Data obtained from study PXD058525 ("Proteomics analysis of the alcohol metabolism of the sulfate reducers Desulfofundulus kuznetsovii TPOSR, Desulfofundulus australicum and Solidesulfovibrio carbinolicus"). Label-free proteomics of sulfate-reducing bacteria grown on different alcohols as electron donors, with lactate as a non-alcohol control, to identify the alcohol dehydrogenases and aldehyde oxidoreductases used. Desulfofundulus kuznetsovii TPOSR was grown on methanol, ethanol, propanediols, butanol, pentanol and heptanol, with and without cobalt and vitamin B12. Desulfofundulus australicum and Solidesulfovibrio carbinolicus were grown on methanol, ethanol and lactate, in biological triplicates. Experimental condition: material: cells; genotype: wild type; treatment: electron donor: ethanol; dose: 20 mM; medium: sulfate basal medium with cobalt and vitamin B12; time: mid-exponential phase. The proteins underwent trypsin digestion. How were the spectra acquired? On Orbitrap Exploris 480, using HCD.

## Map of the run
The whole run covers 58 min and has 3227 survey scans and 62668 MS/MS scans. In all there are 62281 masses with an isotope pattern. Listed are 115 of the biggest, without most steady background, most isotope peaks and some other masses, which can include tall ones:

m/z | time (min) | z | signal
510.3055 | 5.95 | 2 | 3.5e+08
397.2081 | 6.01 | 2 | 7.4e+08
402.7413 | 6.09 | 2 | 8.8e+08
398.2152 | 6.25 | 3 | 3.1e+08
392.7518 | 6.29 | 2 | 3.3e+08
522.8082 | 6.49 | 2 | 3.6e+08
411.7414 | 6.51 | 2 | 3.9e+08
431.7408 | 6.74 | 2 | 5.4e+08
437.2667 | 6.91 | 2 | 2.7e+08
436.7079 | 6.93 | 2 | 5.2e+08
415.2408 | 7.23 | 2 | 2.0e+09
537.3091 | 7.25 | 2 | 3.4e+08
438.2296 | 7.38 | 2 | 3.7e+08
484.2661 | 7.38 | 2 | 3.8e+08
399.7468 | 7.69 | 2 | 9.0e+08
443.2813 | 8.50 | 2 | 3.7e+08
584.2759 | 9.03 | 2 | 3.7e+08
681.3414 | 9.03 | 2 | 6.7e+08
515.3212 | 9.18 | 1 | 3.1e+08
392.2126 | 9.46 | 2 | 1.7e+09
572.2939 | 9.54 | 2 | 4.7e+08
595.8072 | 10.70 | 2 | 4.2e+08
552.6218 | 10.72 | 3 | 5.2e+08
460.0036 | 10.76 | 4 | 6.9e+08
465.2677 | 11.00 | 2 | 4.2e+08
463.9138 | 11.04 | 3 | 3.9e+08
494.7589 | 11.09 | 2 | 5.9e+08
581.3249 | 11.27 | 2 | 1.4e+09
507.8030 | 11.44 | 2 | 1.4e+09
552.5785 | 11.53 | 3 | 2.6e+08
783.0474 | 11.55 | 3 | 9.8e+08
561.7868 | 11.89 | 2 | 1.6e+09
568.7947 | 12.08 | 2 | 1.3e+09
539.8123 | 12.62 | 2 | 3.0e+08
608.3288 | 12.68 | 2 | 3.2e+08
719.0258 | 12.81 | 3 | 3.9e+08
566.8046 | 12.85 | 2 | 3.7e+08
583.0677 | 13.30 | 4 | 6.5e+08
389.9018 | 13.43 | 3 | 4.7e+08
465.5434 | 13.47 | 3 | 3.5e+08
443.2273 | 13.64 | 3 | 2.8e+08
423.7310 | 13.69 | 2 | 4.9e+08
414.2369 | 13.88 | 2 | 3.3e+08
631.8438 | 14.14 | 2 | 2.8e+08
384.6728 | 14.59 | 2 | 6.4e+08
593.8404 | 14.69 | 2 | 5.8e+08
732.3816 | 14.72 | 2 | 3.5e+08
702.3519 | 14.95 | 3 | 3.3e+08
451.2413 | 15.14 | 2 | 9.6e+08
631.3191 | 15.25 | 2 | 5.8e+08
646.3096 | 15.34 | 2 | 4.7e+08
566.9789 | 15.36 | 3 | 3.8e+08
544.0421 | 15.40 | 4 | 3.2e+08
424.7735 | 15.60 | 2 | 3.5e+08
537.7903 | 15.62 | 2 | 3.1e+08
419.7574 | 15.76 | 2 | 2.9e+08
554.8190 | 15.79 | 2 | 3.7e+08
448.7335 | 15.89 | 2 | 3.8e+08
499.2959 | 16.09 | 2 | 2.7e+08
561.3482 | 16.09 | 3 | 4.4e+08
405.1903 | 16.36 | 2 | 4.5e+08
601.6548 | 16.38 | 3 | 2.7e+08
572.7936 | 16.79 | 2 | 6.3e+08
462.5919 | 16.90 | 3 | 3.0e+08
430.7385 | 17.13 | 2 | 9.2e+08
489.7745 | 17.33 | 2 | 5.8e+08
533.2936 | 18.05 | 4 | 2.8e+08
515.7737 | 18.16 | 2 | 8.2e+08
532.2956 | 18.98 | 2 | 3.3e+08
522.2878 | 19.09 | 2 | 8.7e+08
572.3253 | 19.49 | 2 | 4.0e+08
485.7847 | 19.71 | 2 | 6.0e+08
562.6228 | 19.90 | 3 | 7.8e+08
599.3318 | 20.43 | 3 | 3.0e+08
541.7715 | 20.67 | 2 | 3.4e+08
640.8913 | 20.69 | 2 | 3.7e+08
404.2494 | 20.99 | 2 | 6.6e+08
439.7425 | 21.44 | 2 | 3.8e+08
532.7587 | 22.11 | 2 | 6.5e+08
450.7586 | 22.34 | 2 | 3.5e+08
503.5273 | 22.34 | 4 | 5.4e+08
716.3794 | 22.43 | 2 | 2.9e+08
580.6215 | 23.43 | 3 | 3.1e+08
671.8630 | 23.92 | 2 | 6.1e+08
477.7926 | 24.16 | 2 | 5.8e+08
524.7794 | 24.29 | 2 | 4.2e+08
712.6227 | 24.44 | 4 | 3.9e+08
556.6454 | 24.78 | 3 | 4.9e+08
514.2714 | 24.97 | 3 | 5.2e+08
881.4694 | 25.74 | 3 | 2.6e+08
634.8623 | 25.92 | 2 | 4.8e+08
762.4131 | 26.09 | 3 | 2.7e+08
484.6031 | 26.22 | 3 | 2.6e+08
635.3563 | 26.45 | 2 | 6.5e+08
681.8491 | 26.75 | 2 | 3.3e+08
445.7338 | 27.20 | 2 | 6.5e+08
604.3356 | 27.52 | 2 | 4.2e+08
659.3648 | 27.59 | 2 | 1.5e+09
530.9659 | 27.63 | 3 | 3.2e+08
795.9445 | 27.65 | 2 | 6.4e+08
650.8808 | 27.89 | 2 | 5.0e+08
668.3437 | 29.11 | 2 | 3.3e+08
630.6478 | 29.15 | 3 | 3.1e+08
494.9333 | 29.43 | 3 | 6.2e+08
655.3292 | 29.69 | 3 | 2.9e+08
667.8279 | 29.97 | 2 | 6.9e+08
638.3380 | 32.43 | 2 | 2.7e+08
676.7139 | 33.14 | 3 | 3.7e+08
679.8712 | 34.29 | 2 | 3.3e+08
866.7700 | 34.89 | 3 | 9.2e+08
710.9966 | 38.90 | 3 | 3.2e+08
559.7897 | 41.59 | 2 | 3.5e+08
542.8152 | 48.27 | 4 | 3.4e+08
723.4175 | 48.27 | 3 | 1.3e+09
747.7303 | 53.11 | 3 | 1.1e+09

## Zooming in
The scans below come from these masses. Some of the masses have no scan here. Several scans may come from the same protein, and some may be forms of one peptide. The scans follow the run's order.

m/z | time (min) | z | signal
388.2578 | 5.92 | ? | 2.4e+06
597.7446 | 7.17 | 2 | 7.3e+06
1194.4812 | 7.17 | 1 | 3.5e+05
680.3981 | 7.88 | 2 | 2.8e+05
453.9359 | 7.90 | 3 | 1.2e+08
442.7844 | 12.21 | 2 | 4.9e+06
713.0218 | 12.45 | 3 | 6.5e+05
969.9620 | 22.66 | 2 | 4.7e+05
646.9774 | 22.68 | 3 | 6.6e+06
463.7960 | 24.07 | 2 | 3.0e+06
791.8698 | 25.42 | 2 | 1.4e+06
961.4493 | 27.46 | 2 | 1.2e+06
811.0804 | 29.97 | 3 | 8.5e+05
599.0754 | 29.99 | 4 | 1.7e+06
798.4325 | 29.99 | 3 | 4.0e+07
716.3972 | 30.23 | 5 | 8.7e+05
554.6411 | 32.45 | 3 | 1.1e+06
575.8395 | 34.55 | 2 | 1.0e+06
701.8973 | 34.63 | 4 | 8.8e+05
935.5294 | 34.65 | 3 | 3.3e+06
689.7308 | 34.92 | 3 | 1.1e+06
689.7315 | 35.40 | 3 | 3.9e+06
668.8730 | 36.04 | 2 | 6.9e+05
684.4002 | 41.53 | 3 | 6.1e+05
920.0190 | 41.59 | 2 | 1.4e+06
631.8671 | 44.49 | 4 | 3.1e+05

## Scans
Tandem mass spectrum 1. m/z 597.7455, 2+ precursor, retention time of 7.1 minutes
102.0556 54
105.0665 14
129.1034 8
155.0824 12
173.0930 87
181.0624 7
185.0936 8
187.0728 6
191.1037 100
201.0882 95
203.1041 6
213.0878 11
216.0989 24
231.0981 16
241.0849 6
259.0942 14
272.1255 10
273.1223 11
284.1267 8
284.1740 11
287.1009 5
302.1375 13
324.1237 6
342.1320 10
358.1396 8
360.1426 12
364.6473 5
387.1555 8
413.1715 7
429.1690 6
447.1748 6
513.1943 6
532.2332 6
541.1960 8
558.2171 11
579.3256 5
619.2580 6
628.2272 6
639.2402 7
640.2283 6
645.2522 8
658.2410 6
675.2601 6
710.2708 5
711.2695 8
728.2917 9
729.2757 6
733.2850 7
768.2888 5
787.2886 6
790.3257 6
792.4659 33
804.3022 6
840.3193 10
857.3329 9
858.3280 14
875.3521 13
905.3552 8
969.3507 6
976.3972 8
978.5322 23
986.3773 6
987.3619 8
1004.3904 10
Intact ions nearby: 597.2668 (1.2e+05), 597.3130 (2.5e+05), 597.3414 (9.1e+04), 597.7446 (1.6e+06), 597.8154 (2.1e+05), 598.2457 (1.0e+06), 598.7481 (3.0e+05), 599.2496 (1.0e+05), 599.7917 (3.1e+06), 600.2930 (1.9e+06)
Sequence: AEADGNSTEETA (confidence 98%)
From: Large ribosomal subunit protein bL9 (rplI, A0A4P6HLC9, Solidesulfovibrio carbinolicus)
Peaks accounted for: y2 +TA = 191.1037, b2 +AE = 201.0882, b3 +A = 272.1255, b4 +D = 387.1555, b6 +GN = 558.2171, b7 +S = 645.2522, b9 +TE = 875.3521, b10 +E = 1004.3904, y3-18 = 302.1375, y5-18 = 532.2332, y6-18 = 619.2580, y8-18 = 790.3257, y9-18 = 905.3552, y10-18 = 976.3972, b6-17 = 541.1960, b7-17 = 628.2272, b8-18 = 728.2917, b8-17 = 729.2757, b9-18 = 857.3329, b9-17 = 858.3280, b10-18 = 986.3773, b10-17 = 987.3619, a2 = 173.0930, int(AD) = 187.0728, int(TE-28) = 203.1041, int(TE-18) = 213.0878, int(TE) = 231.0981, int(EE-18) = 241.0849, int(EE) = 259.0942, int(DGN) = 287.1009, int(TEE-18) = 342.1320, int(ADGN) = 358.1396, int(TEE) = 360.1426, int(STEE) = 447.1748, E immonium = 102.0556

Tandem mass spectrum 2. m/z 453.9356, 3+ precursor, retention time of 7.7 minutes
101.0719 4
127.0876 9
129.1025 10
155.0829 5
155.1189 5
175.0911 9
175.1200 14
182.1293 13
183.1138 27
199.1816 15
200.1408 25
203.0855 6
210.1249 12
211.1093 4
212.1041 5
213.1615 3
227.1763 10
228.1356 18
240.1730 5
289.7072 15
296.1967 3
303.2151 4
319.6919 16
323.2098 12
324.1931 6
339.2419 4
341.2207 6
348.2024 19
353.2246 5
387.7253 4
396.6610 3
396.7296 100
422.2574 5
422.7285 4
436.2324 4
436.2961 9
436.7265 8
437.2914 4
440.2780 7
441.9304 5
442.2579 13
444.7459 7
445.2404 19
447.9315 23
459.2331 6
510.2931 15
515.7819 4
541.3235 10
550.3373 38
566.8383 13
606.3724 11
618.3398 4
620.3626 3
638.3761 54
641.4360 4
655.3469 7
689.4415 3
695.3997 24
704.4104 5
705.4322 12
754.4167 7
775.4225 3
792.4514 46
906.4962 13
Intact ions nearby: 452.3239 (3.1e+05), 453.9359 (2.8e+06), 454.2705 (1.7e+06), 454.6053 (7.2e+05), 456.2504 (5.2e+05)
Sequence: QVIINPGPTHKR (confidence 99%)
From: Large ribosomal subunit protein uL22 (rplV, A0A4P6HSR6, Solidesulfovibrio carbinolicus)
Peaks accounted for: y1 +R = 175.1200, y2 +K = 303.2151, y3 +H = 440.2780, y4 +T = 541.3235, y5 +P = 638.3761, y5^2 = 319.6919, y6 +G = 695.3997, y6^2 = 348.2024, y7 +P = 792.4514, y7^2 = 396.7296, y8 +N = 906.4962, y9^2 +I = 510.2931, y10^2 +I = 566.8383, b2 +QV = 228.1356, b3 +I = 341.2207, y5-18 = 620.3626, y7-17 = 775.4225, y7-18^2 = 387.7253, y8-18^2 = 444.7459, y8-17^2 = 445.2404, b2-18 = 210.1249, b2-17 = 211.1093, b3-18 = 323.2098, b3-17 = 324.1931, b4-18 = 436.2961, b5-18 = 550.3373, b7-18 = 704.4104, a1 = 101.0719, a2 = 200.1408, p-18^3 = 447.9315, int(PG-28) = 127.0876, int(PG) = 155.0829, int(II-28) = 199.1816, int(NP) = 212.1041, int(VI) = 213.1615, int(II) = 227.1763, int(PGPTHK) = 618.3398

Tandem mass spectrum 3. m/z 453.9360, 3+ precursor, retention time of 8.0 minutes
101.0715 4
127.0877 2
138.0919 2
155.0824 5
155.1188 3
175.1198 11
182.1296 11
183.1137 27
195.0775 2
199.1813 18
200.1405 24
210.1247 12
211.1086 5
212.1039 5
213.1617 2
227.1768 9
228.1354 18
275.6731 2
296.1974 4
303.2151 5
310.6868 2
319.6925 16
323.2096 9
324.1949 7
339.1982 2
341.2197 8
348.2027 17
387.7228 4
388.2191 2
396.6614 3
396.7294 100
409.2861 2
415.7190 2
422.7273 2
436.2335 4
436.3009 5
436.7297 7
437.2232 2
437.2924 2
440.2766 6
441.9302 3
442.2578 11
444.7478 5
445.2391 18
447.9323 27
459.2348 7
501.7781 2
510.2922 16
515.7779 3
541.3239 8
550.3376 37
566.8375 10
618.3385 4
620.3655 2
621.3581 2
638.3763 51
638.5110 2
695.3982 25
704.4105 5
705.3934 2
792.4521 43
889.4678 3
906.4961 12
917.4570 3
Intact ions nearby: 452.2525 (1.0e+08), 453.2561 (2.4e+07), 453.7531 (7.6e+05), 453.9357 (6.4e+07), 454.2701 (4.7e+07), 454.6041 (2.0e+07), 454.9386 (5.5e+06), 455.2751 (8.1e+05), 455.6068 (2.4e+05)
Same precursor as scan 2 and at about the same time. Shared peaks include scan 2's y5^2, y6, y6^2, y7, y7^2, y8, y9^2 and y10^2.
Sequence: QVIINPGPTHKR (confidence 99%)
From: Large ribosomal subunit protein uL22 (rplV, A0A4P6HSR6, Solidesulfovibrio carbinolicus)
Peaks accounted for: y1 +R = 175.1198, y2 +K = 303.2151, y3 +H = 440.2766, y4 +T = 541.3239, y5 +P = 638.3763, y5^2 = 319.6925, y6 +G = 695.3982, y6^2 = 348.2027, y7 +P = 792.4521, y7^2 = 396.7294, y8 +N = 906.4961, y9^2 +I = 510.2922, y10^2 +I = 566.8375, b2 +QV = 228.1354, b3 +I = 341.2197, y5-18 = 620.3655, y5-18^2 = 310.6868, y6-18^2 = 339.1982, y7-18^2 = 387.7228, y7-17^2 = 388.2191, y8-17 = 889.4678, y8-18^2 = 444.7478, y8-17^2 = 445.2391, y9-17^2 = 501.7781, b2-18 = 210.1247, b2-17 = 211.1086, b3-18 = 323.2096, b3-17 = 324.1949, b5-18 = 550.3376, b7-18 = 704.4105, b7-17 = 705.3934, a1 = 101.0715, a2 = 200.1405, p-18^3 = 447.9323, int(PG-28) = 127.0877, int(PG) = 155.0824, int(II-28) = 199.1813, int(NP) = 212.1039, int(VI) = 213.1617, int(II) = 227.1768, int(PGPTHK) = 618.3385

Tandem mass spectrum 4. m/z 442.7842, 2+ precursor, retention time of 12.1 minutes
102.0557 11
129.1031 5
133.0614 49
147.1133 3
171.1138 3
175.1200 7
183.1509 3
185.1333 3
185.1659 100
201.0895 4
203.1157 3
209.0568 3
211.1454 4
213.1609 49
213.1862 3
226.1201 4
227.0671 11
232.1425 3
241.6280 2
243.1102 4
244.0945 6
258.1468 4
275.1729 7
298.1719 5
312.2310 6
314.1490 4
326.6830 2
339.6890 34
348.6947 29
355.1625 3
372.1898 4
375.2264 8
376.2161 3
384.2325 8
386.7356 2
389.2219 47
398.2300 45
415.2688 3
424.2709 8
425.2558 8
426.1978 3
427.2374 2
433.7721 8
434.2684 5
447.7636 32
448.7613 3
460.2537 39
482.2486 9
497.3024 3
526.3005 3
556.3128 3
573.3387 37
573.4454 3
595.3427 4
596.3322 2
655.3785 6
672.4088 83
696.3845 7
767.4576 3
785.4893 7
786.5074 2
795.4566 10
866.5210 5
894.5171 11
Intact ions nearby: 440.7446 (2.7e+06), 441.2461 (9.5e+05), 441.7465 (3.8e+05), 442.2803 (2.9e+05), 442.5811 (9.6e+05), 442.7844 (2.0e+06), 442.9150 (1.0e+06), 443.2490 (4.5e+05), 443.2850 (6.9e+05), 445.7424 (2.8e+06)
Sequence: VIVIANQK (confidence 99%)
From: ParA family protein (C3Y92_00065, A0A4V0YQB5, Solidesulfovibrio carbinolicus)
Peaks accounted for: y1 +K = 147.1133, y2 +Q = 275.1729, y4 +AN = 460.2537, y5 +I = 573.3387, y6 +V = 672.4088, y7 +I = 785.4893, b2 +VI = 213.1609, b3 +V = 312.2310, y1-18 = 129.1031, y2-17 = 258.1468, y3-17 = 372.1898, y5-17 = 556.3128, y6-17 = 655.3785, a2 = 185.1659, p-17^2 = 434.2684, int(NQ) = 243.1102, int(ANQ) = 314.1490
Further peaks fit a co-eluting peptide: RTSHITVVVAEN, 3+, precursor 442.58. Ions: y1 = 133.0614, b4 = 482.2486, b6 = 696.3845, b7 = 795.4566, b8 = 894.5171

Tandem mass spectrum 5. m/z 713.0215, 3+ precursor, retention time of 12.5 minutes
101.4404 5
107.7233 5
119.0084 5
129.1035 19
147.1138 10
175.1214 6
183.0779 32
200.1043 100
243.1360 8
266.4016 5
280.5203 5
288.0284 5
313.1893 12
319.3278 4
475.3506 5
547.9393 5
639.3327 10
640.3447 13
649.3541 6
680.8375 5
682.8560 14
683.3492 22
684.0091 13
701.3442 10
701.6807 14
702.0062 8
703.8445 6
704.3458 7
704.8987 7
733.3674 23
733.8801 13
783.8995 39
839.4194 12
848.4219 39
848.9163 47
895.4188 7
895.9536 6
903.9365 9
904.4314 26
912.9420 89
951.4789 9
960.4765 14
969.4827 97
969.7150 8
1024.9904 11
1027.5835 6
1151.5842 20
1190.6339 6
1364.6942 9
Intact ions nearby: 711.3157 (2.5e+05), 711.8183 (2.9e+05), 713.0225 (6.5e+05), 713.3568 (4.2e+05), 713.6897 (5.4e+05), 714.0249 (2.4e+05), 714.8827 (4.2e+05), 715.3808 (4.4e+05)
Sequence: no confident match

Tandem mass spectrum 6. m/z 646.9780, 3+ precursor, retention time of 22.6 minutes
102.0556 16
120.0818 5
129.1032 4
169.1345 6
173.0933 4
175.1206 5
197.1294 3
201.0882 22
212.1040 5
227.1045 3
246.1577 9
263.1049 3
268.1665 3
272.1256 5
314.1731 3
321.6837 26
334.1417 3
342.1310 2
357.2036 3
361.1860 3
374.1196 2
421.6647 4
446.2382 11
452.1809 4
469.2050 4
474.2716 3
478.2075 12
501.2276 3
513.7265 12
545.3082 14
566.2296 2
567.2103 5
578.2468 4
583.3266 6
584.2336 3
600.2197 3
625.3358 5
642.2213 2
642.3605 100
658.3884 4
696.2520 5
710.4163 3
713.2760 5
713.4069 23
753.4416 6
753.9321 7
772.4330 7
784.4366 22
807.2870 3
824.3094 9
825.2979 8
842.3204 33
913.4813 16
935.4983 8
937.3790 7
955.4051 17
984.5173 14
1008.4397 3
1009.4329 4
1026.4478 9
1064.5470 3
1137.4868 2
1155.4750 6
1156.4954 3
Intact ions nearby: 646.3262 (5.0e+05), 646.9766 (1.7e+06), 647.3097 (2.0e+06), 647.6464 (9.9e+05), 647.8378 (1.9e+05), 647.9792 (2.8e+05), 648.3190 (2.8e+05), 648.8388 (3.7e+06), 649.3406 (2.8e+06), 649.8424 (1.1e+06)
Sequence: QGGPEDEEIAEAAPVAEAR (confidence 99%)
From: Large ribosomal subunit protein bL9 (rplI, A0A4P6HLC9, Solidesulfovibrio carbinolicus)
Peaks accounted for: y1 +R = 175.1206, y2 +A = 246.1577, y4 +AE = 446.2382, y5 +V = 545.3082, y6 +P = 642.3605, y6^2 = 321.6837, y7^2 +A = 357.2036, y8 +A = 784.4366, y9 +E = 913.4813, y10 +A = 984.5173, b5 = 469.2050, b6 +D = 584.2336, b7 +E = 713.2760, b8 +E = 842.3204, b9 +I = 955.4051, b10 +A = 1026.4478, b11 +E = 1155.4750, y6-17 = 625.3358, b5-17 = 452.1809, b6-18 = 566.2296, b6-17 = 567.2103, b7-17 = 696.2520, b8-18 = 824.3094, b8-17 = 825.2979, b10-18 = 1008.4397, b11-18 = 1137.4868, int(PV-28) = 169.1345, int(AE-28) = 173.0933, int(PV) = 197.1294, int(AE) = 201.0882, int(GGP) = 212.1040, int(PE) = 227.1045, int(APV) = 268.1665, int(AEA) = 272.1256, int(EIA) = 314.1731, int(PED) = 342.1310, int(EDE) = 374.1196, int(PEDEE) = 600.2197, E immonium = 102.0556

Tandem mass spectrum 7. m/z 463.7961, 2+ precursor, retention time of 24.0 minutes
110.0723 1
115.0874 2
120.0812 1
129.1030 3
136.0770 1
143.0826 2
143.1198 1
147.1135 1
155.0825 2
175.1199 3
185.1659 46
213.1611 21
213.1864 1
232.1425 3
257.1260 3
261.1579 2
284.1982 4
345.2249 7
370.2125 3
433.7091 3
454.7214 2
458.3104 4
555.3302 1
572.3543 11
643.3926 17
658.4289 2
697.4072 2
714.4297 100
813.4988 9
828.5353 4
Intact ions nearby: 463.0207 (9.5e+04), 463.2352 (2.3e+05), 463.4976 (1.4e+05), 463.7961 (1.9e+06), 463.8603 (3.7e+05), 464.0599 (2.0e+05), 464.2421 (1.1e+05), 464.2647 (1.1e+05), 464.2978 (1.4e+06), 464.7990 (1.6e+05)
Sequence: LVAANILGR (confidence 99%)
From: Large ribosomal subunit protein uL22 (rplV, A0A4P6HSR6, Solidesulfovibrio carbinolicus)
Peaks accounted for: y1 +R = 175.1199, y2 +G = 232.1425, y3 +L = 345.2249, y4 +I = 458.3104, y5 +N = 572.3543, y6 +A = 643.3926, y7 +A = 714.4297, y8 +V = 813.4988, b2 +LV = 213.1611, b3 +A = 284.1982, y5-17 = 555.3302, y7-17 = 697.4072, a2 = 185.1659, int(AA-28) = 115.0874, int(AA) = 143.0826, int(AAN) = 257.1260, int(AANI) = 370.2125

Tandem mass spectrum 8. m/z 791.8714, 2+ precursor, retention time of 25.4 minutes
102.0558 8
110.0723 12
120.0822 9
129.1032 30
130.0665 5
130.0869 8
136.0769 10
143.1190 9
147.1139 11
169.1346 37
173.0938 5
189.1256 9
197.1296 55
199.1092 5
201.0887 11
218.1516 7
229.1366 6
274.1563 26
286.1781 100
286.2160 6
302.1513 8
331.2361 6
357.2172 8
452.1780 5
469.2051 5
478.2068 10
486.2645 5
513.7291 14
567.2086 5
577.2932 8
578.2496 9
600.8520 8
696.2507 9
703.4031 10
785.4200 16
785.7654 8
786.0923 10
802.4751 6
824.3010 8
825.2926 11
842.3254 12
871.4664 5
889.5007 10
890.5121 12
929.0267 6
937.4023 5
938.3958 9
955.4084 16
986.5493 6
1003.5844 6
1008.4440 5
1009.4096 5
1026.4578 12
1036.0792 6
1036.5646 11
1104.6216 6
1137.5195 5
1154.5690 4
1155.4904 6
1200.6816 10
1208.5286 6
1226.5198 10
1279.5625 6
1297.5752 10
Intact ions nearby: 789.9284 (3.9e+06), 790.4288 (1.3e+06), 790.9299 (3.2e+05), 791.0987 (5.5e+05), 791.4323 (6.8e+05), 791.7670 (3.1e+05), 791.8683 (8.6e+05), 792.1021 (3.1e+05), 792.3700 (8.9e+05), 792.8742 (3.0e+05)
Compared with scan 6, the neutral mass is about 356.18 Da lighter. Shared peaks include that scan's b5, b8, b9, b10 and b11. Shifted by that mass: that scan's y5 to 189.1256 (y2 here), y6 to 286.1781 (y3 here).
Sequence: QGGPEDEEIAEAAPVA (confidence 99%)
From: Large ribosomal subunit protein bL9 (rplI, A0A4P6HLC9, Solidesulfovibrio carbinolicus)
Peaks accounted for: y2 +VA = 189.1256, y3 +P = 286.1781, y4 +A = 357.2172, b5 = 469.2051, b8 +DEE = 842.3254, b9 +I = 955.4084, b10 +A = 1026.4578, b11 +E = 1155.4904, b12 +A = 1226.5198, b13 +A = 1297.5752, b5-17 = 452.1780, b6-17 = 567.2086, b7-17 = 696.2507, b8-18 = 824.3010, b8-17 = 825.2926, b9-18 = 937.4023, b9-17 = 938.3958, b10-18 = 1008.4440, b10-17 = 1009.4096, b12-18 = 1208.5286, b13-18 = 1279.5625, E immonium = 102.0558

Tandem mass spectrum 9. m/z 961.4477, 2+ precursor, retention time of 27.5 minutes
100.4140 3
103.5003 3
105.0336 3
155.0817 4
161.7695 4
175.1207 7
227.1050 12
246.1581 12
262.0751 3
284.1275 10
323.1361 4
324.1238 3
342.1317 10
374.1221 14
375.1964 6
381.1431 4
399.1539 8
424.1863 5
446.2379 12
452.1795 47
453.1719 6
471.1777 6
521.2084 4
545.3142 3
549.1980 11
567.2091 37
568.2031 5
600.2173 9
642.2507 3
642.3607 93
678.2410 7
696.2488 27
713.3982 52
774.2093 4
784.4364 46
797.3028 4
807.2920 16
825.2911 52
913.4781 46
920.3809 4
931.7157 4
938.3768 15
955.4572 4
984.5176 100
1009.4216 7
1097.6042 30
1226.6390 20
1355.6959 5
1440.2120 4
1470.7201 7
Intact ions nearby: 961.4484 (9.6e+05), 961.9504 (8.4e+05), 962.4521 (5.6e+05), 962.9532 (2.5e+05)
Against scan 6, the neutral mass is about 17.03 Da lighter. Recurring here: that scan's y1, y2, y4, y5, y6, y8, y9 and y10. Shifted by that mass: scan 6's b5 to 452.1795, b6 to 567.2091, b7 to 696.2488, b8 to 825.2911, b9 to 938.3768.
Sequence: (-17.03)-QGGPEDEEIAEAAPVAEAR (confidence 99%)
From: Large ribosomal subunit protein bL9 (rplI, A0A4P6HLC9, Solidesulfovibrio carbinolicus)
Peaks accounted for: y1 +R = 175.1207, y2 +A = 246.1581, y3 +E = 375.1964, y4 +A = 446.2379, y5 +V = 545.3142, y6 +P = 642.3607, y7 +A = 713.3982, y8 +A = 784.4364, y9 +E = 913.4781, y10 +A = 984.5176, y11 +I = 1097.6042, y12 +E = 1226.6390, y13 +E = 1355.6959, y14 +D = 1470.7201, b4 = 323.1361, b5 +E = 452.1795, b6 +D = 567.2091, b7 +E = 696.2488, b8 +E = 825.2911, b9 +I = 938.3768, b10 +A = 1009.4216, b6-18 = 549.1980, b7-18 = 678.2410, b8-18 = 807.2920, b9-18 = 920.3809, a5 = 424.1863, a8 = 797.3028, int(GP) = 155.0817, int(PE) = 227.1050, int(GPE) = 284.1275, int(PED-18) = 324.1238, int(PED) = 342.1317, int(EDE) = 374.1221, int(GPED) = 399.1539, int(PEDE) = 471.1777, int(PEDEE) = 600.2173

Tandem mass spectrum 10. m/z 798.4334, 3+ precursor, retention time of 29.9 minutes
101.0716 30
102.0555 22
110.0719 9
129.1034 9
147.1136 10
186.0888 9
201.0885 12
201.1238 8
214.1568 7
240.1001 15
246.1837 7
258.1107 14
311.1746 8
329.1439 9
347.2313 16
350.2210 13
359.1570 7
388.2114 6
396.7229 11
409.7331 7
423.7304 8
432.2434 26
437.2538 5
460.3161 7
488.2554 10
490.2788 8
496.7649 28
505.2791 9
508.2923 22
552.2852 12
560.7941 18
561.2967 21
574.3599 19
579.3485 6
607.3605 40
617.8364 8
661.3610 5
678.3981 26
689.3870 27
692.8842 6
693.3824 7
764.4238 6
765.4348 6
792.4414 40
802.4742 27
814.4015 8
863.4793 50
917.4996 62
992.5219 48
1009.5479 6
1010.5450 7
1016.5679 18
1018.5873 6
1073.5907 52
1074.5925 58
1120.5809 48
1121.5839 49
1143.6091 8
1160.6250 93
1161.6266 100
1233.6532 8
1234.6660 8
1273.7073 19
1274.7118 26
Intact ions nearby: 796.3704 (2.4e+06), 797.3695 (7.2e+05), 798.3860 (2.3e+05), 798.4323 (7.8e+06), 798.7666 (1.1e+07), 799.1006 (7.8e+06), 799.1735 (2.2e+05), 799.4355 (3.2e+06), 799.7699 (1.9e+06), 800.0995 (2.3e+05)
Sequence: VLHSAVANAEQISGVDIDNLTVK (confidence 99%)
From: Large ribosomal subunit protein uL22 (rplV, A0A4P6HSR6, Solidesulfovibrio carbinolicus)
Peaks accounted for: y1 +K = 147.1136, y2 +V = 246.1837, y3 +T = 347.2313, y4 +L = 460.3161, y5 +N = 574.3599, y6 +D = 689.3870, y7 +I = 802.4742, y8 +D = 917.4996, y9 +V = 1016.5679, y10 +G = 1073.5907, y11 +S = 1160.6250, y12 +I = 1273.7073, b3 +VLH = 350.2210, b4 +S = 437.2538, b5 +A = 508.2923, b6 +V = 607.3605, b7 +A = 678.3981, b8 +N = 792.4414, b8^2 = 396.7229, b9 +A = 863.4793, b9^2 = 432.2434, b10 +E = 992.5219, b10^2 = 496.7649, b11 +Q = 1120.5809, b11^2 = 560.7941, y1-18 = 129.1034, b5-18 = 490.2788, b8-17^2 = 388.2114, b9-17^2 = 423.7304, b10-17^2 = 488.2554, b11-17^2 = 552.2852, int(AN) = 186.0888, int(AE) = 201.0885, int(IS) = 201.1238, int(EQ-18) = 240.1001, int(EQ) = 258.1107, int(SGVD) = 359.1570, Q immonium = 101.0716, E immonium = 102.0555, H immonium = 110.0719, b11^2+i = 561.2967, y10+i = 1074.5925, b11+i = 1121.5839, y11+i = 1161.6266, y12+i = 1274.7118

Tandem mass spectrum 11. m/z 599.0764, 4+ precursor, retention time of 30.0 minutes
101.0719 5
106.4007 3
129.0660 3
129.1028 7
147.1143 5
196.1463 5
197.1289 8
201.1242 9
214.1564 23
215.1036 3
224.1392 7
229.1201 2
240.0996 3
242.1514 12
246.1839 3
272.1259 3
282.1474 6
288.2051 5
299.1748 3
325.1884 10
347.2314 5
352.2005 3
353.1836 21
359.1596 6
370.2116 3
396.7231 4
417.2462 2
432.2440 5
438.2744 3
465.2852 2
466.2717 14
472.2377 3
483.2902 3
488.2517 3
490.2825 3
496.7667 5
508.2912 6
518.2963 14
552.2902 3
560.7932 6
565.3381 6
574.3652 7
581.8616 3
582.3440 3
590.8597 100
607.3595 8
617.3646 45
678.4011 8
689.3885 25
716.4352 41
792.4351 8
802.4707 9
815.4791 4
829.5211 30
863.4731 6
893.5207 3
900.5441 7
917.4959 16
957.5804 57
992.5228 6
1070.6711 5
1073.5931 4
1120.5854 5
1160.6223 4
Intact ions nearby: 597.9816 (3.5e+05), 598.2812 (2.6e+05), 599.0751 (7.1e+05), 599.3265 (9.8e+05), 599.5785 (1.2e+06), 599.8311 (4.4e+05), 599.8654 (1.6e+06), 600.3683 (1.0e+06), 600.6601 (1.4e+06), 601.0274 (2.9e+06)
Same neutral mass as scan 10, at another charge and at about the same time. Recurring here: scan 10's y2, y3, y5, y6, y7, y8, y10 and y11.
Sequence: VLHSAVANAEQISGVDIDNLTVK (confidence 99%)
From: Large ribosomal subunit protein uL22 (rplV, A0A4P6HSR6, Solidesulfovibrio carbinolicus)
Peaks accounted for: y1 +K = 147.1143, y2 +V = 246.1839, y3 +T = 347.2314, y5 +NL = 574.3652, y6 +D = 689.3885, y7 +I = 802.4707, y8 +D = 917.4959, y10 +GV = 1073.5931, y11 +S = 1160.6223, b5 = 508.2912, b6 +V = 607.3595, b7 +A = 678.4011, b8 +N = 792.4351, b8^2 = 396.7231, b9 +A = 863.4731, b9^2 = 432.2440, b10 +E = 992.5228, b10^2 = 496.7667, b11 +Q = 1120.5854, b11^2 = 560.7932, y1-18 = 129.1028, b5-18 = 490.2825, b10-17^2 = 488.2517, b11-17^2 = 552.2902, int(GVD) = 272.1259, int(SGVD) = 359.1596, Q immonium = 101.0719
Further peaks fit a co-eluting peptide: QLGALVVTELR, 2+, precursor 599.87. Ions: b2 = 242.1514, y2 = 288.2051, b3 = 299.1748, b4 = 370.2116, y3 = 417.2462, y4 = 518.2963, y5 = 617.3646, y6 = 716.4352, y7 = 829.5211, y9 = 957.5804, y10 = 1070.6711

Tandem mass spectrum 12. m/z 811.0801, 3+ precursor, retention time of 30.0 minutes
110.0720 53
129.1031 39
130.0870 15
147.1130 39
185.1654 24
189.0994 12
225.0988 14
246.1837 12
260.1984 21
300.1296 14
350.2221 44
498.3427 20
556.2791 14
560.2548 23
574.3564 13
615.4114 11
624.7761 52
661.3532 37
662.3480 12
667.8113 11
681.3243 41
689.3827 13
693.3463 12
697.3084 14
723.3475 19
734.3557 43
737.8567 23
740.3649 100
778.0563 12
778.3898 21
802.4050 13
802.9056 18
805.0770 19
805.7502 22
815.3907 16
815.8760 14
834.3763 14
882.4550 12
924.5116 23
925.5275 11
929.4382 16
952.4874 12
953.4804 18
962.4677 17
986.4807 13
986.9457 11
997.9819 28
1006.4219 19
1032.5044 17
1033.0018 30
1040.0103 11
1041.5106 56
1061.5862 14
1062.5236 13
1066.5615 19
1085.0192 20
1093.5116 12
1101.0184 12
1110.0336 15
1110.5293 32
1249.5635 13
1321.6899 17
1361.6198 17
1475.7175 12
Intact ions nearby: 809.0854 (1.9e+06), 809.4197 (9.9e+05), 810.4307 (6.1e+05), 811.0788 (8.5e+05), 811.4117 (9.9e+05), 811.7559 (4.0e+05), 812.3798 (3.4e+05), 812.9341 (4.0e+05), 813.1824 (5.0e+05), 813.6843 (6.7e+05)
Sequence: VLHSAVANAEQISGVDIDNLTVK and a calcium ion in place of two protons (+37.947 Da), position not fixed by the fragments (confidence 40%)
From: Large ribosomal subunit protein uL22 (rplV, A0A4P6HSR6, Solidesulfovibrio carbinolicus), if the peptide is right
Peaks accounted for: y1 +K = 147.1130, y2 +V = 246.1837, y5 +NLT = 574.3564, y6 +D = 689.3827, y10^2 = 556.2791, y18^2 = 962.4677, y19^2 +A = 997.9819, y20^2 +S = 1041.5106, y21^2 +H = 1110.0336, y21^3 = 740.3649, y22^3 +L = 778.0563, b3 +VLH = 350.2221, b16^2 = 815.3907, b18^2 +ID = 929.4382, b21^2 +NLT = 1093.5116, y1-18 = 129.1031, y1-17 = 130.0870, y18-18^2 = 953.4804, y20-18^2 = 1032.5044, y20-17^2 = 1033.0018, y21-18^2 = 1101.0184, b21-17^2 = 1085.0192, a2 = 185.1654, p-18^3 = 805.0770, H immonium = 110.0720, y22^3+i = 778.3898, y21^2+i = 1110.5293

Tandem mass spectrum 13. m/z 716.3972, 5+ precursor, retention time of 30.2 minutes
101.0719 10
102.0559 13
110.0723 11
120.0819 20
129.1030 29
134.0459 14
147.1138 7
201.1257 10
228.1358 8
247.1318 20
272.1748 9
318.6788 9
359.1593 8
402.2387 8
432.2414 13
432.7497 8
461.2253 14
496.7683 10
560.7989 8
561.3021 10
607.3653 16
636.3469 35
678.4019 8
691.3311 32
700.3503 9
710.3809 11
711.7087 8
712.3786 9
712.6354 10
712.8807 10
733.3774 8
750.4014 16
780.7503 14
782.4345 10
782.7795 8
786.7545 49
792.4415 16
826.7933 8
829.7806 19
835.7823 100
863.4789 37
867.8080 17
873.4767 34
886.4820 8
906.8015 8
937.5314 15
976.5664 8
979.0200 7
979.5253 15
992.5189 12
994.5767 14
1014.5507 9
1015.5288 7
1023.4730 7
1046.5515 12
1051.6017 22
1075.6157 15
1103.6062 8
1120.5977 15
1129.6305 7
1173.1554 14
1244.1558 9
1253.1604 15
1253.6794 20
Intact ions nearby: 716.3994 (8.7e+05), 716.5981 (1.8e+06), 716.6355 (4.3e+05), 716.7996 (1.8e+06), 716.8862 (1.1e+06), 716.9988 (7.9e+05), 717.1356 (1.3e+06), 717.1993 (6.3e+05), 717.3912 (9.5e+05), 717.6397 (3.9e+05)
Compared with scan 10, the neutral mass is about 1184.67 Da heavier. The peaks in common include scan 10's b8, b9, b9^2, b10, b10^2, b11, b11^2 and y1.
Sequence: VLHSAVANAEQISGVDIDNLTVKQVIINPGPTHK (confidence 90%)
From: Large ribosomal subunit protein uL22 (rplV, A0A4P6HSR6, Solidesulfovibrio carbinolicus)
Peaks accounted for: y1 +K = 147.1138, y6 = 636.3469, y6^2 = 318.6788, y7 +N = 750.4014, y9 +II = 976.5664, y10 +V = 1075.6157, y17^2 = 937.5314, y19^2 +DI = 1051.6017, y21^2 +GV = 1129.6305, y22^2 +S = 1173.1554, y22^3 = 782.4345, b6 = 607.3653, b7 +A = 678.4019, b8 +N = 792.4415, b9 +A = 863.4789, b9^2 = 432.2414, b10 +E = 992.5189, b10^2 = 496.7683, b11 +Q = 1120.5977, b11^2 = 560.7989, y1-18 = 129.1030, y7-17 = 733.3774, b20-17^2 = 1015.5288, int(SGVD) = 359.1593, Q immonium = 101.0719, E immonium = 102.0559, H immonium = 110.0723, b11^2+i = 561.3021

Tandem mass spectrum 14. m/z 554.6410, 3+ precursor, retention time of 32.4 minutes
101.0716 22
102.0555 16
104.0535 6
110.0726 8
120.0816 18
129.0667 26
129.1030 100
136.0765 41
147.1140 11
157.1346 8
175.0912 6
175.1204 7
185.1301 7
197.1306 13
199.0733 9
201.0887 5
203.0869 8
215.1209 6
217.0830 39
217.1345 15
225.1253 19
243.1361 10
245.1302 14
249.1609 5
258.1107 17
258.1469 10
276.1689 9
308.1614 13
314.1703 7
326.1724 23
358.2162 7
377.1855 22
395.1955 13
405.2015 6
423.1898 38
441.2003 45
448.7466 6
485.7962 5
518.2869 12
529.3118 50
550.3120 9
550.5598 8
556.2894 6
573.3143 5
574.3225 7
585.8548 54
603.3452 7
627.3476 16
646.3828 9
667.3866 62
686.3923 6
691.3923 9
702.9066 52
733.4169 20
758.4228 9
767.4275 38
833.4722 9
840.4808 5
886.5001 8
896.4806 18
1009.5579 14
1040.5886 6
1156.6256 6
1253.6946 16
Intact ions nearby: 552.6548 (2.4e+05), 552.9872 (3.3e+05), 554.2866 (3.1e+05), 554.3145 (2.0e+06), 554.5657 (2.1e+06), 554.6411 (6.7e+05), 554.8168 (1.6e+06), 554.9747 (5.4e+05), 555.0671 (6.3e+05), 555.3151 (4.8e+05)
Sequence: GAEAYISLAQEVVRR (confidence 99%)
From: ParA family protein (C3Y92_00065, A0A4V0YQB5, Solidesulfovibrio carbinolicus)
Peaks accounted for: y1 +R = 175.1204, y8^2 = 485.7962, y9^2 +S = 529.3118, y10^2 +I = 585.8548, y11^2 +Y = 667.3866, y12^2 +A = 702.9066, y13^2 +E = 767.4275, b2 +GA = 129.0667, b3 +E = 258.1107, y7-17 = 840.4808, y9-17 = 1040.5886, y13-18^2 = 758.4228, a2 = 101.0716, E immonium = 102.0555, Y immonium = 136.0765
Further peaks fit a co-eluting peptide: KMALELFKPFIYSKLEEK, 4+, precursor 554.32. Ions: y1 = 147.1140, y3 = 405.2015, y4 = 518.2869, b5 = 573.3143, y5 = 646.3828, b6 = 686.3923, y6 = 733.4169, y7 = 896.4806, y8 = 1009.5579, y9 = 1156.6256

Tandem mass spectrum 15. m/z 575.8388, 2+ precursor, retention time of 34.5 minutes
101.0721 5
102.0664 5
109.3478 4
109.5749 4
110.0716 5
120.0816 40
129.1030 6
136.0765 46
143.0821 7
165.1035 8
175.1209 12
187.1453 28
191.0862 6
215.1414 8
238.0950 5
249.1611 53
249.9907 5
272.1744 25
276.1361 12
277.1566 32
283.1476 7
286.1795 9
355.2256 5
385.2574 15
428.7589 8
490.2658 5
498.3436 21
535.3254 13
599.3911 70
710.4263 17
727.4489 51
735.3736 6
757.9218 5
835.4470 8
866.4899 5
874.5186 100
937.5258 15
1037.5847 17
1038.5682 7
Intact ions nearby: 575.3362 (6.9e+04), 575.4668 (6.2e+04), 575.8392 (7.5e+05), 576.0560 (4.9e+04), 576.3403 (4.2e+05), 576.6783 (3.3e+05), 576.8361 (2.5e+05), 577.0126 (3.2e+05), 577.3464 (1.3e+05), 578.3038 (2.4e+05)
Sequence: LYFQTLIPR (confidence 99%)
From: ParA family protein (C3Y92_00065, A0A4V0YQB5, Solidesulfovibrio carbinolicus)
Peaks accounted for: y1 +R = 175.1209, y2 +P = 272.1744, y3 +I = 385.2574, y4 +L = 498.3436, y5 +T = 599.3911, y6 +Q = 727.4489, y7 +F = 874.5186, y8 +Y = 1037.5847, b2 +LY = 277.1566, y6-17 = 710.4263, y6-18^2 = 355.2256, y7-18^2 = 428.7589, a2 = 249.1611, int(TL-28) = 187.1453, int(TL) = 215.1414, int(FQ) = 276.1361, int(FQTL) = 490.2658, Q immonium = 101.0721, F immonium = 120.0816, Y immonium = 136.0765

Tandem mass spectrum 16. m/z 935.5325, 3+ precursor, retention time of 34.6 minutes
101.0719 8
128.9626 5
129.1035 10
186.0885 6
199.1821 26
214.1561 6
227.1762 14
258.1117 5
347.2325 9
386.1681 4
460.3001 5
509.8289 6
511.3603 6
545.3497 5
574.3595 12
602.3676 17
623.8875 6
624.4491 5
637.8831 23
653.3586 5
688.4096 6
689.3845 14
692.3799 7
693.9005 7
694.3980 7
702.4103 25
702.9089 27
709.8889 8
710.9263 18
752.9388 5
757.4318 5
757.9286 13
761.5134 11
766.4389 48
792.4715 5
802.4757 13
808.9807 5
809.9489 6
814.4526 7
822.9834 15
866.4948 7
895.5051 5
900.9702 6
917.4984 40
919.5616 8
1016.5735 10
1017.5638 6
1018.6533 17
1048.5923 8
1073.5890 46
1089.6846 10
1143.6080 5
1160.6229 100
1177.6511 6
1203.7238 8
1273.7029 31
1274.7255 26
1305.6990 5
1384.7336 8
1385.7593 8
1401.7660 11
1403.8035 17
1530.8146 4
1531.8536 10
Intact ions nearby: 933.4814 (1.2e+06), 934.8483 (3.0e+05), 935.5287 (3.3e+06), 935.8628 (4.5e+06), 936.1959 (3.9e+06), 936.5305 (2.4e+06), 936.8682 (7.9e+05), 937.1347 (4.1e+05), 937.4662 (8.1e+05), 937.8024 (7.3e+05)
Relative to scan 10, the neutral mass is about 411.30 Da heavier. Recurring here: that scan's y5, y6, y7, y8, y9, y10, y11 and y12. Shifted by that mass, divided by the ion's charge: that scan's b3 to 761.5134 (b7 here), b6 to 1018.6533 (b10 here), b7 to 1089.6846 (b11 here), b8 to 1203.7238 (b12 here), b8^2 to 602.3676 (b12^2 here).
Sequence: IIGKVLHSAVANAEQISGVDIDNLTVK (confidence 99%)
From: Large ribosomal subunit protein uL22 (rplV, A0A4P6HSR6, Solidesulfovibrio carbinolicus)
Peaks accounted for: y3 +TVK = 347.2325, y5 +NL = 574.3595, y6 +D = 689.3845, y7 +I = 802.4757, y8 +D = 917.4984, y9 +V = 1016.5735, y10 +G = 1073.5890, y11 +S = 1160.6229, y12 +I = 1273.7029, y13 +Q = 1401.7660, y14 +E = 1530.8146, b2 +II = 227.1762, b5 +GKV = 511.3603, b6 +L = 624.4491, b7 +H = 761.5134, b9 +SA = 919.5616, b9^2 = 460.3001, b10 +V = 1018.6533, b10^2 = 509.8289, b11 +A = 1089.6846, b11^2 = 545.3497, b12 +N = 1203.7238, b12^2 = 602.3676, b13^2 +A = 637.8831, b14 +E = 1403.8035, b14^2 = 702.4103, b15 +Q = 1531.8536, b15^2 = 766.4389, b16^2 +I = 822.9834, b17^2 +S = 866.4948, y1-18 = 129.1035, y11-17 = 1143.6080, y13-17 = 1384.7336, y13-18^2 = 692.3799, b14-17^2 = 693.9005, b15-18^2 = 757.4318, b15-17^2 = 757.9286, b16-17^2 = 814.4526, a2 = 199.1821, int(AN) = 186.0885, int(EQ) = 258.1117, int(ANAE) = 386.1681, Q immonium = 101.0719, b14-17^2+i = 694.3980, b14^2+i = 702.9089

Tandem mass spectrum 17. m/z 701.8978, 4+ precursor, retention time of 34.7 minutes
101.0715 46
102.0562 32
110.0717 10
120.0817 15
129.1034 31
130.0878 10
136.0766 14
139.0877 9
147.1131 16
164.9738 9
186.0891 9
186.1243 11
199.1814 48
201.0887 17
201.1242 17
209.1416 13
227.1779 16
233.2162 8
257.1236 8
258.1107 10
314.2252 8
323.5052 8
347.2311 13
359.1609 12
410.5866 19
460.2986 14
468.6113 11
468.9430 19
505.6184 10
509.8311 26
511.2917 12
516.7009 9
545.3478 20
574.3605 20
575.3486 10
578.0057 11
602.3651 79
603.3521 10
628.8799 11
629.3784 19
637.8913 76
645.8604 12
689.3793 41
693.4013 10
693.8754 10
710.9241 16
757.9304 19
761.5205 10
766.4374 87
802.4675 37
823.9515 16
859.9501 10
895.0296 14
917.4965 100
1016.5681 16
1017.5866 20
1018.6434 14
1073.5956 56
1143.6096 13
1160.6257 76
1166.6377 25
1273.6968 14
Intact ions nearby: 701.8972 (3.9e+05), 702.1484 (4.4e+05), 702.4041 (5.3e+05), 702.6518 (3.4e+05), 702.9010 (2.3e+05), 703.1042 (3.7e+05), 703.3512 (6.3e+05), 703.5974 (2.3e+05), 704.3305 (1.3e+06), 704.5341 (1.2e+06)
The same neutral mass as scan 16, in a different charge state and at about the same time. Recurring here: scan 16's y5, y6, y7, y8, y9, y10, y11 and y12.
Sequence: IIGKVLHSAVANAEQISGVDIDNLTVK (confidence 99%)
From: Large ribosomal subunit protein uL22 (rplV, A0A4P6HSR6, Solidesulfovibrio carbinolicus)
Peaks accounted for: y1 +K = 147.1131, y3 +TV = 347.2311, y5 +NL = 574.3605, y6 +D = 689.3793, y7 +I = 802.4675, y8 +D = 917.4965, y9 +V = 1016.5681, y10 +G = 1073.5956, y11 +S = 1160.6257, y12 +I = 1273.6968, b2 +II = 227.1779, b7 = 761.5205, b9^2 +SA = 460.2986, b10 +V = 1018.6434, b10^2 = 509.8311, b11^2 +A = 545.3478, b12^2 +N = 602.3651, b13^2 +A = 637.8913, b14^3 +E = 468.6113, b15^2 +Q = 766.4374, b15^3 = 511.2917, b17^3 +IS = 578.0057, y1-18 = 129.1034, y1-17 = 130.0878, y11-17 = 1143.6096, b13-18^2 = 628.8799, b13-17^2 = 629.3784, b14-18^2 = 693.4013, b15-17^2 = 757.9304, a2 = 199.1814, int(AN) = 186.0891, int(GK) = 186.1243, int(AE) = 201.0887, int(IS) = 201.1242, int(ANA) = 257.1236, int(EQ) = 258.1107, int(SGVD) = 359.1609, Q immonium = 101.0715, E immonium = 102.0562, H immonium = 110.0717, b14^3+i = 468.9430

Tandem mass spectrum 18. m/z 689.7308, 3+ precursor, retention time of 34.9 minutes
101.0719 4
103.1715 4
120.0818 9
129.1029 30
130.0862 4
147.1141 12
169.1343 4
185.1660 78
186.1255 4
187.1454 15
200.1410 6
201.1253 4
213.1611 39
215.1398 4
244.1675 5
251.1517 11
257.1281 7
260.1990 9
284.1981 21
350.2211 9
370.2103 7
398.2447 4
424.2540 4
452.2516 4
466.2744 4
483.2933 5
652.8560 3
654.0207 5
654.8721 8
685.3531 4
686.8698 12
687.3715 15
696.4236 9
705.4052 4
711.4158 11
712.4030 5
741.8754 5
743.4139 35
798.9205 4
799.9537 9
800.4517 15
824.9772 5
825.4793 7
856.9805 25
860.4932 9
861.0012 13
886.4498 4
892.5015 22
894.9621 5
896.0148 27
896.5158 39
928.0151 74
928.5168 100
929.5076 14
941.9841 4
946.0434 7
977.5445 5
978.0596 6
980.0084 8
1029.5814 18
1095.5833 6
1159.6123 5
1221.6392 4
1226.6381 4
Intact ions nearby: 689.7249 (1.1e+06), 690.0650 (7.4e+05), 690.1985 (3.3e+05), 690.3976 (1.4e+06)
Sequence: LVAANILGRPVEEAM(+15.99)NILK (confidence 99%)
From: Large ribosomal subunit protein uL22 (rplV, A0A4P6HSR6, Solidesulfovibrio carbinolicus)
Peaks accounted for: y1 +K = 147.1141, y2 +L = 260.1990, y3^2 +I = 187.1454, y4^2 +N = 244.1675, y6 +AM(+15.99) = 705.4052, y10 = 1159.6123, y12^2 +GR = 686.8698, y13^2 +L = 743.4139, y14^2 +I = 799.9537, y15^2 +N = 856.9805, y16^2 +A = 892.5015, y17^2 +A = 928.0151, y18^2 +V = 977.5445, b2 +LV = 213.1611, b3 +A = 284.1981, y1-18 = 129.1029, y1-17 = 130.0862, y12-64^2 = 654.8721, y13-64^2 = 711.4158, y15-64^2 = 824.9772, y16-64^2 = 860.4932, y17-64^2 = 896.0148, b5-17 = 452.2516, a2 = 185.1660, int(AAN) = 257.1281, int(AANI) = 370.2103, int(NILG) = 398.2447, y12^2+i = 687.3715, y14^2+i = 800.4517, y15-64^2+i = 825.4793, y16-64^2+i = 861.0012, y17-64^2+i = 896.5158, y17^2+i = 928.5168

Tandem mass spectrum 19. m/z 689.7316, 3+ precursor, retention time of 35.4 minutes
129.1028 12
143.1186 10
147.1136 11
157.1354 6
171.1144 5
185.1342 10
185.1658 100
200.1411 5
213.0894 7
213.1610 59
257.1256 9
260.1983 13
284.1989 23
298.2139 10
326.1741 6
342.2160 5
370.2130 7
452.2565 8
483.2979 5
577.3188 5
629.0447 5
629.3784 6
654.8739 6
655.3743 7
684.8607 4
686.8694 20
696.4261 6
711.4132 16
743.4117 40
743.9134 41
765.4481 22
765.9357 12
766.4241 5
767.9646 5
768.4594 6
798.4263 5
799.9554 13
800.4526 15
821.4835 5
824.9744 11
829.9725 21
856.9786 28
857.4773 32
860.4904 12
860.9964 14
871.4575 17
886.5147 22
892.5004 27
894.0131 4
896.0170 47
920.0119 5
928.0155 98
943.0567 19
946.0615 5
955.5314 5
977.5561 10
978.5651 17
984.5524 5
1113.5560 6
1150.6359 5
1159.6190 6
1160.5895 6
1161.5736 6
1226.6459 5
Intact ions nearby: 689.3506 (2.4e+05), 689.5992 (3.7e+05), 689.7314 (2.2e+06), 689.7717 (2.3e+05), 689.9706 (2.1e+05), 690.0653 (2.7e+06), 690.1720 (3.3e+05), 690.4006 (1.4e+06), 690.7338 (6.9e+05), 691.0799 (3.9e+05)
The same precursor as scan 18. Shared peaks include scan 18's y10, y12^2, y13^2, y14^2, y15^2, y16^2, y17^2 and y18^2.
Sequence: LVAANILGRPVEEAM(+15.99)NILK (confidence 99%)
From: Large ribosomal subunit protein uL22 (rplV, A0A4P6HSR6, Solidesulfovibrio carbinolicus)
Peaks accounted for: y1 +K = 147.1136, y2 +L = 260.1983, y10 = 1159.6190, y12^2 +GR = 686.8694, y13^2 +L = 743.4117, y14^2 +I = 799.9554, y15^2 +N = 856.9786, y16^2 +A = 892.5004, y17^2 +A = 928.0155, y18^2 +V = 977.5561, b2 +LV = 213.1610, b3 +A = 284.1989, y1-18 = 129.1028, y12-64^2 = 654.8739, y13-64^2 = 711.4132, y15-64^2 = 824.9744, y17-64^2 = 896.0170, b5-17 = 452.2565, a2 = 185.1658, int(VA-28) = 143.1186, int(VA) = 171.1144, int(AAN) = 257.1256, int(PVE) = 326.1741, int(AANI) = 370.2130, y12-64^2+i = 655.3743, y13^2+i = 743.9134, y14^2+i = 800.4526, y15^2+i = 857.4773

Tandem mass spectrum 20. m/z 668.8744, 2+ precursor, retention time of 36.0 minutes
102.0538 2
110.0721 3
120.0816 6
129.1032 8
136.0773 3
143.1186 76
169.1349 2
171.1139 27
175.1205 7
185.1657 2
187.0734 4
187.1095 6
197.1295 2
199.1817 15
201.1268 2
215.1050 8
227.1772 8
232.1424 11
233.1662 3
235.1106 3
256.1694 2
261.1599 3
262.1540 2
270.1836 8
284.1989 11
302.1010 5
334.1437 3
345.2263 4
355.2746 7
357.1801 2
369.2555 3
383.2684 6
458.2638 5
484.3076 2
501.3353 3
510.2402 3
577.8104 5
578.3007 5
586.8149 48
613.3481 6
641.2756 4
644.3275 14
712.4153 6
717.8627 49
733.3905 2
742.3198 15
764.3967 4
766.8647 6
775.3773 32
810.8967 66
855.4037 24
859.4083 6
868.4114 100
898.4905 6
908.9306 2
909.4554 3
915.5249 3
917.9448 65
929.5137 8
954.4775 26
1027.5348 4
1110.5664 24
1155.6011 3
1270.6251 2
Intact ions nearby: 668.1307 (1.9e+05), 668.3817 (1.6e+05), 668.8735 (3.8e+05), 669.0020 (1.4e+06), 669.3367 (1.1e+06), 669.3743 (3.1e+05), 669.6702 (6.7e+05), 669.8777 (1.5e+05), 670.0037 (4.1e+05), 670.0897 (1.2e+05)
Sequence: LLGVVLTMYDGR (confidence 99%)
From: ParA family protein (C3Y92_00065, A0A4V0YQB5, Solidesulfovibrio carbinolicus)
Peaks accounted for: y1 +R = 175.1205, y2 +G = 232.1424, y5 +MYD = 641.2756, y6 +T = 742.3198, y7 +L = 855.4037, y8 +V = 954.4775, y10 +GV = 1110.5664, b2 +LL = 227.1772, b3 +G = 284.1989, b4 +V = 383.2684, a2 = 199.1817, a4 = 355.2746, Y immonium = 136.0773

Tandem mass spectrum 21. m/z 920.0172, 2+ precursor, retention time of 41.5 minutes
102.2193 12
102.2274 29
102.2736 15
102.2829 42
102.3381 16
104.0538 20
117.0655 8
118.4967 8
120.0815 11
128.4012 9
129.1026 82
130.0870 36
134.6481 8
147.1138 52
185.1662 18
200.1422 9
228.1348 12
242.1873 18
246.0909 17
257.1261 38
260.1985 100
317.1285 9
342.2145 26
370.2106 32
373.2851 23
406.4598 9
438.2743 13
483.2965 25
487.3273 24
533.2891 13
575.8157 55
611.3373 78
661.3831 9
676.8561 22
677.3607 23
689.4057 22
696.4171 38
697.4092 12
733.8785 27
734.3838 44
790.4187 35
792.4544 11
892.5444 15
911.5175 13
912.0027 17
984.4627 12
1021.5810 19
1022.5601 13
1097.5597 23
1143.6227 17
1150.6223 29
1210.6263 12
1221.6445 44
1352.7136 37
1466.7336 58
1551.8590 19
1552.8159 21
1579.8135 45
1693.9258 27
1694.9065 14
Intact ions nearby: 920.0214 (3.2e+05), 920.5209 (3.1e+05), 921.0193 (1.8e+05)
Sequence: AANILGRPVEEAMNILK (confidence 99%)
From: Large ribosomal subunit protein uL22 (rplV, A0A4P6HSR6, Solidesulfovibrio carbinolicus)
Peaks accounted for: y1 +K = 147.1138, y2 +L = 260.1985, y3 +I = 373.2851, y4 +N = 487.3273, y6 +AM = 689.4057, y10 = 1143.6227, b3 +AAN = 257.1261, b4 +I = 370.2106, b5 +L = 483.2965, b7 +GR = 696.4171, b9 +PV = 892.5444, b10 +E = 1021.5810, b11 +E = 1150.6223, b11^2 = 575.8157, b12 +A = 1221.6445, b12^2 = 611.3373, b13 +M = 1352.7136, b13^2 = 676.8561, b14 +N = 1466.7336, b14^2 = 733.8785, b15 +I = 1579.8135, b15^2 = 790.4187, y1-18 = 129.1026, y1-17 = 130.0870, y2-18 = 242.1873, a4 = 342.2145, p-17^2 = 911.5175, int(NI-28) = 200.1422, int(NI) = 228.1348, int(MN) = 246.0909, int(AMN) = 317.1285, M immonium = 104.0538, b13^2+i = 677.3607, b14^2+i = 734.3838

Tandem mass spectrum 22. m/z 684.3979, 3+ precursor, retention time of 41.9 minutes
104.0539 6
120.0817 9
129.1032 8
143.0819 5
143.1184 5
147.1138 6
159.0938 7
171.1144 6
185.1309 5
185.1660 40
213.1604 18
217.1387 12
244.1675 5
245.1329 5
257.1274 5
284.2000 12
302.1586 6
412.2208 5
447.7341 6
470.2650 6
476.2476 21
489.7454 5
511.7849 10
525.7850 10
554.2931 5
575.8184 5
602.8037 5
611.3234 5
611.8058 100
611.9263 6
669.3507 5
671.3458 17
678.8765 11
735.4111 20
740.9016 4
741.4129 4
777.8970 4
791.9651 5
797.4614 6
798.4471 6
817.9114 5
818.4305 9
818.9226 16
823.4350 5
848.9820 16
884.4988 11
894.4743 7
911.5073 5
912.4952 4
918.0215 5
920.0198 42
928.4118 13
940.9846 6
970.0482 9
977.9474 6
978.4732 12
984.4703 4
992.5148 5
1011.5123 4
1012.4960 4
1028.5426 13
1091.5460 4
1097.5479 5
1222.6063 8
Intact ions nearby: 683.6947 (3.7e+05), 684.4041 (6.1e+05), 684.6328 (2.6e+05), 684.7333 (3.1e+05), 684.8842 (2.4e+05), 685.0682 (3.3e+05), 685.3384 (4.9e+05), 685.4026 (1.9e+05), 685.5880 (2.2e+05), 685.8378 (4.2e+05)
Compared with scan 18, this peptide measures about 16.00 Da lighter. Recurring here: that scan's b2, b3, y1 and y4^2. Moved by the same mass, divided by the ion's charge: that scan's y12^2 to 678.8765, y13^2 to 735.4111, y14^2 to 791.9651, y15^2 to 848.9820, y16^2 to 884.4988.
Sequence: LVAANILGRPVEEAMNILK (confidence 99%)
From: Large ribosomal subunit protein uL22 (rplV, A0A4P6HSR6, Solidesulfovibrio carbinolicus)
Peaks accounted for: y1 +K = 147.1138, y4^2 +NIL = 244.1675, y12^2 = 678.8765, y13^2 +L = 735.4111, y14^2 +I = 791.9651, y15^2 +N = 848.9820, y16^2 +A = 884.4988, y17^2 +A = 920.0198, b2 +LV = 213.1604, b3 +A = 284.2000, y1-18 = 129.1032, y9-18 = 1028.5426, y17-17^2 = 911.5073, a2 = 185.1660, int(AAN) = 257.1274, M immonium = 104.0539

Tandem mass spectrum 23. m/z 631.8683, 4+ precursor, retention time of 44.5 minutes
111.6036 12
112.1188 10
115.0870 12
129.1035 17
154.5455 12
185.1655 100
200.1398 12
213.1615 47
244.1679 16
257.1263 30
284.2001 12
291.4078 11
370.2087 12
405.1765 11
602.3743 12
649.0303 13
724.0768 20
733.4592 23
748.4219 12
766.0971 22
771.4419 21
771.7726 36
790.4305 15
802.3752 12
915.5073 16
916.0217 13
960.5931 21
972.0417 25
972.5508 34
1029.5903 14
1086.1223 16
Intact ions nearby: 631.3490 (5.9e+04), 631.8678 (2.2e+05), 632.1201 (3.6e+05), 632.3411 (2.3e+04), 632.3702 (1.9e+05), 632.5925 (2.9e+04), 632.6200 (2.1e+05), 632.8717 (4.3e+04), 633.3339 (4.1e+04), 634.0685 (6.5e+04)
Compared with scan 22, the neutral mass is about 473.27 Da heavier. Recurring here: scan 22's b2 and b3. Shifted by that mass, divided by the ion's charge: scan 22's y12^2 to 915.5073 (y16^2 here), y13^2 to 972.0417 (y17^2 here).
Sequence: LVAANILGRPVEEAMNILKFTPK (confidence 90%)
From: Large ribosomal subunit protein uL22 (rplV, A0A4P6HSR6, Solidesulfovibrio carbinolicus)
Peaks accounted for: y2 +PK = 244.1679, y6 = 733.4592, y8 +NI = 960.5931, y16^2 = 915.5073, y17^2 +L = 972.0417, y19^3 +NI = 724.0768, y21^3 +AA = 771.4419, b2 +LV = 213.1615, b3 +A = 284.2001, y1-18 = 129.1035, y5-18 = 602.3743, a2 = 185.1655, int(AAN) = 257.1263, int(AANI) = 370.2087, y21^3+i = 771.7726, y17^2+i = 972.5508

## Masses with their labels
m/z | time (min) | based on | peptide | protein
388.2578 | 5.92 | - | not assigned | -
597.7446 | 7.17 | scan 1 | AEADGNSTEETA | rplI
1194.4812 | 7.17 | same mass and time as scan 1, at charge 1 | AEADGNSTEETA | rplI
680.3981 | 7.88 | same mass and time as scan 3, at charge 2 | QVIINPGPTHKR | rplV
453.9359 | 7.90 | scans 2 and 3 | QVIINPGPTHKR | rplV
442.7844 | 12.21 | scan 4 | VIVIANQK | ParA family protein (A0A4V0YQB5)
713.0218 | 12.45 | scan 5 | not assigned | -
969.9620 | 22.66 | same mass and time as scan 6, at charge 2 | QGGPEDEEIAEAAPVAEAR | rplI
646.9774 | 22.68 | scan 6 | QGGPEDEEIAEAAPVAEAR | rplI
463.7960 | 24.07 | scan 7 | LVAANILGR | rplV
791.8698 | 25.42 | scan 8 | QGGPEDEEIAEAAPVA | rplI
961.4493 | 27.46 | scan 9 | (-17.03)-QGGPEDEEIAEAAPVAEAR | rplI
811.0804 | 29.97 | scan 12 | VLHSAVANAEQISGVDIDNLTVK with a calcium ion in place of two protons (+37.947 Da); the site is not settled (only a guess) | rplV, if the peptide is right
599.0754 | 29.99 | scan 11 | VLHSAVANAEQISGVDIDNLTVK | rplV
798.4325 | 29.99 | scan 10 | VLHSAVANAEQISGVDIDNLTVK | rplV
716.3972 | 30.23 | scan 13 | VLHSAVANAEQISGVDIDNLTVKQVIINPGPTHK | rplV
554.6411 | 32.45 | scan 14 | GAEAYISLAQEVVRR | ParA family protein (A0A4V0YQB5)
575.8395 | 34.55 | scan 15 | LYFQTLIPR | ParA family protein (A0A4V0YQB5)
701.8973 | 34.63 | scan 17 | IIGKVLHSAVANAEQISGVDIDNLTVK | rplV
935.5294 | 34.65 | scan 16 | IIGKVLHSAVANAEQISGVDIDNLTVK | rplV
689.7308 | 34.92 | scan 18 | LVAANILGRPVEEAM(+15.99)NILK | rplV
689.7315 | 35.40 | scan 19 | LVAANILGRPVEEAM(+15.99)NILK | rplV
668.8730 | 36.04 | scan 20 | LLGVVLTMYDGR | ParA family protein (A0A4V0YQB5)
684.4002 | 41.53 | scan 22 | LVAANILGRPVEEAMNILK | rplV
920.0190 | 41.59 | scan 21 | AANILGRPVEEAMNILK | rplV
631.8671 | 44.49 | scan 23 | LVAANILGRPVEEAMNILKFTPK | rplV

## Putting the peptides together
- Scans 1, 6, 8 and 9: 3 peptides of Large ribosomal subunit protein bL9 (rplI, A0A4P6HLC9, Solidesulfovibrio carbinolicus). These scans cover residues 147-177 of its 177 residues.
- Scans 2, 3, 7, 10, 11, 13, 16, 17, 18, 19, 21, 22 and 23: 8 peptides of Large ribosomal subunit protein uL22 (rplV, A0A4P6HSR6, Solidesulfovibrio carbinolicus). These scans cover residues 19-41 and 46-84 of its 110 residues. Scan 12 may belong here too.
- Scans 4, 14, 15 and 20: 4 peptides of ParA family protein (C3Y92_00065, A0A4V0YQB5, Solidesulfovibrio carbinolicus). These scans cover residues 4-11, 178-189, 207-215 and 238-252 of its 256 residues.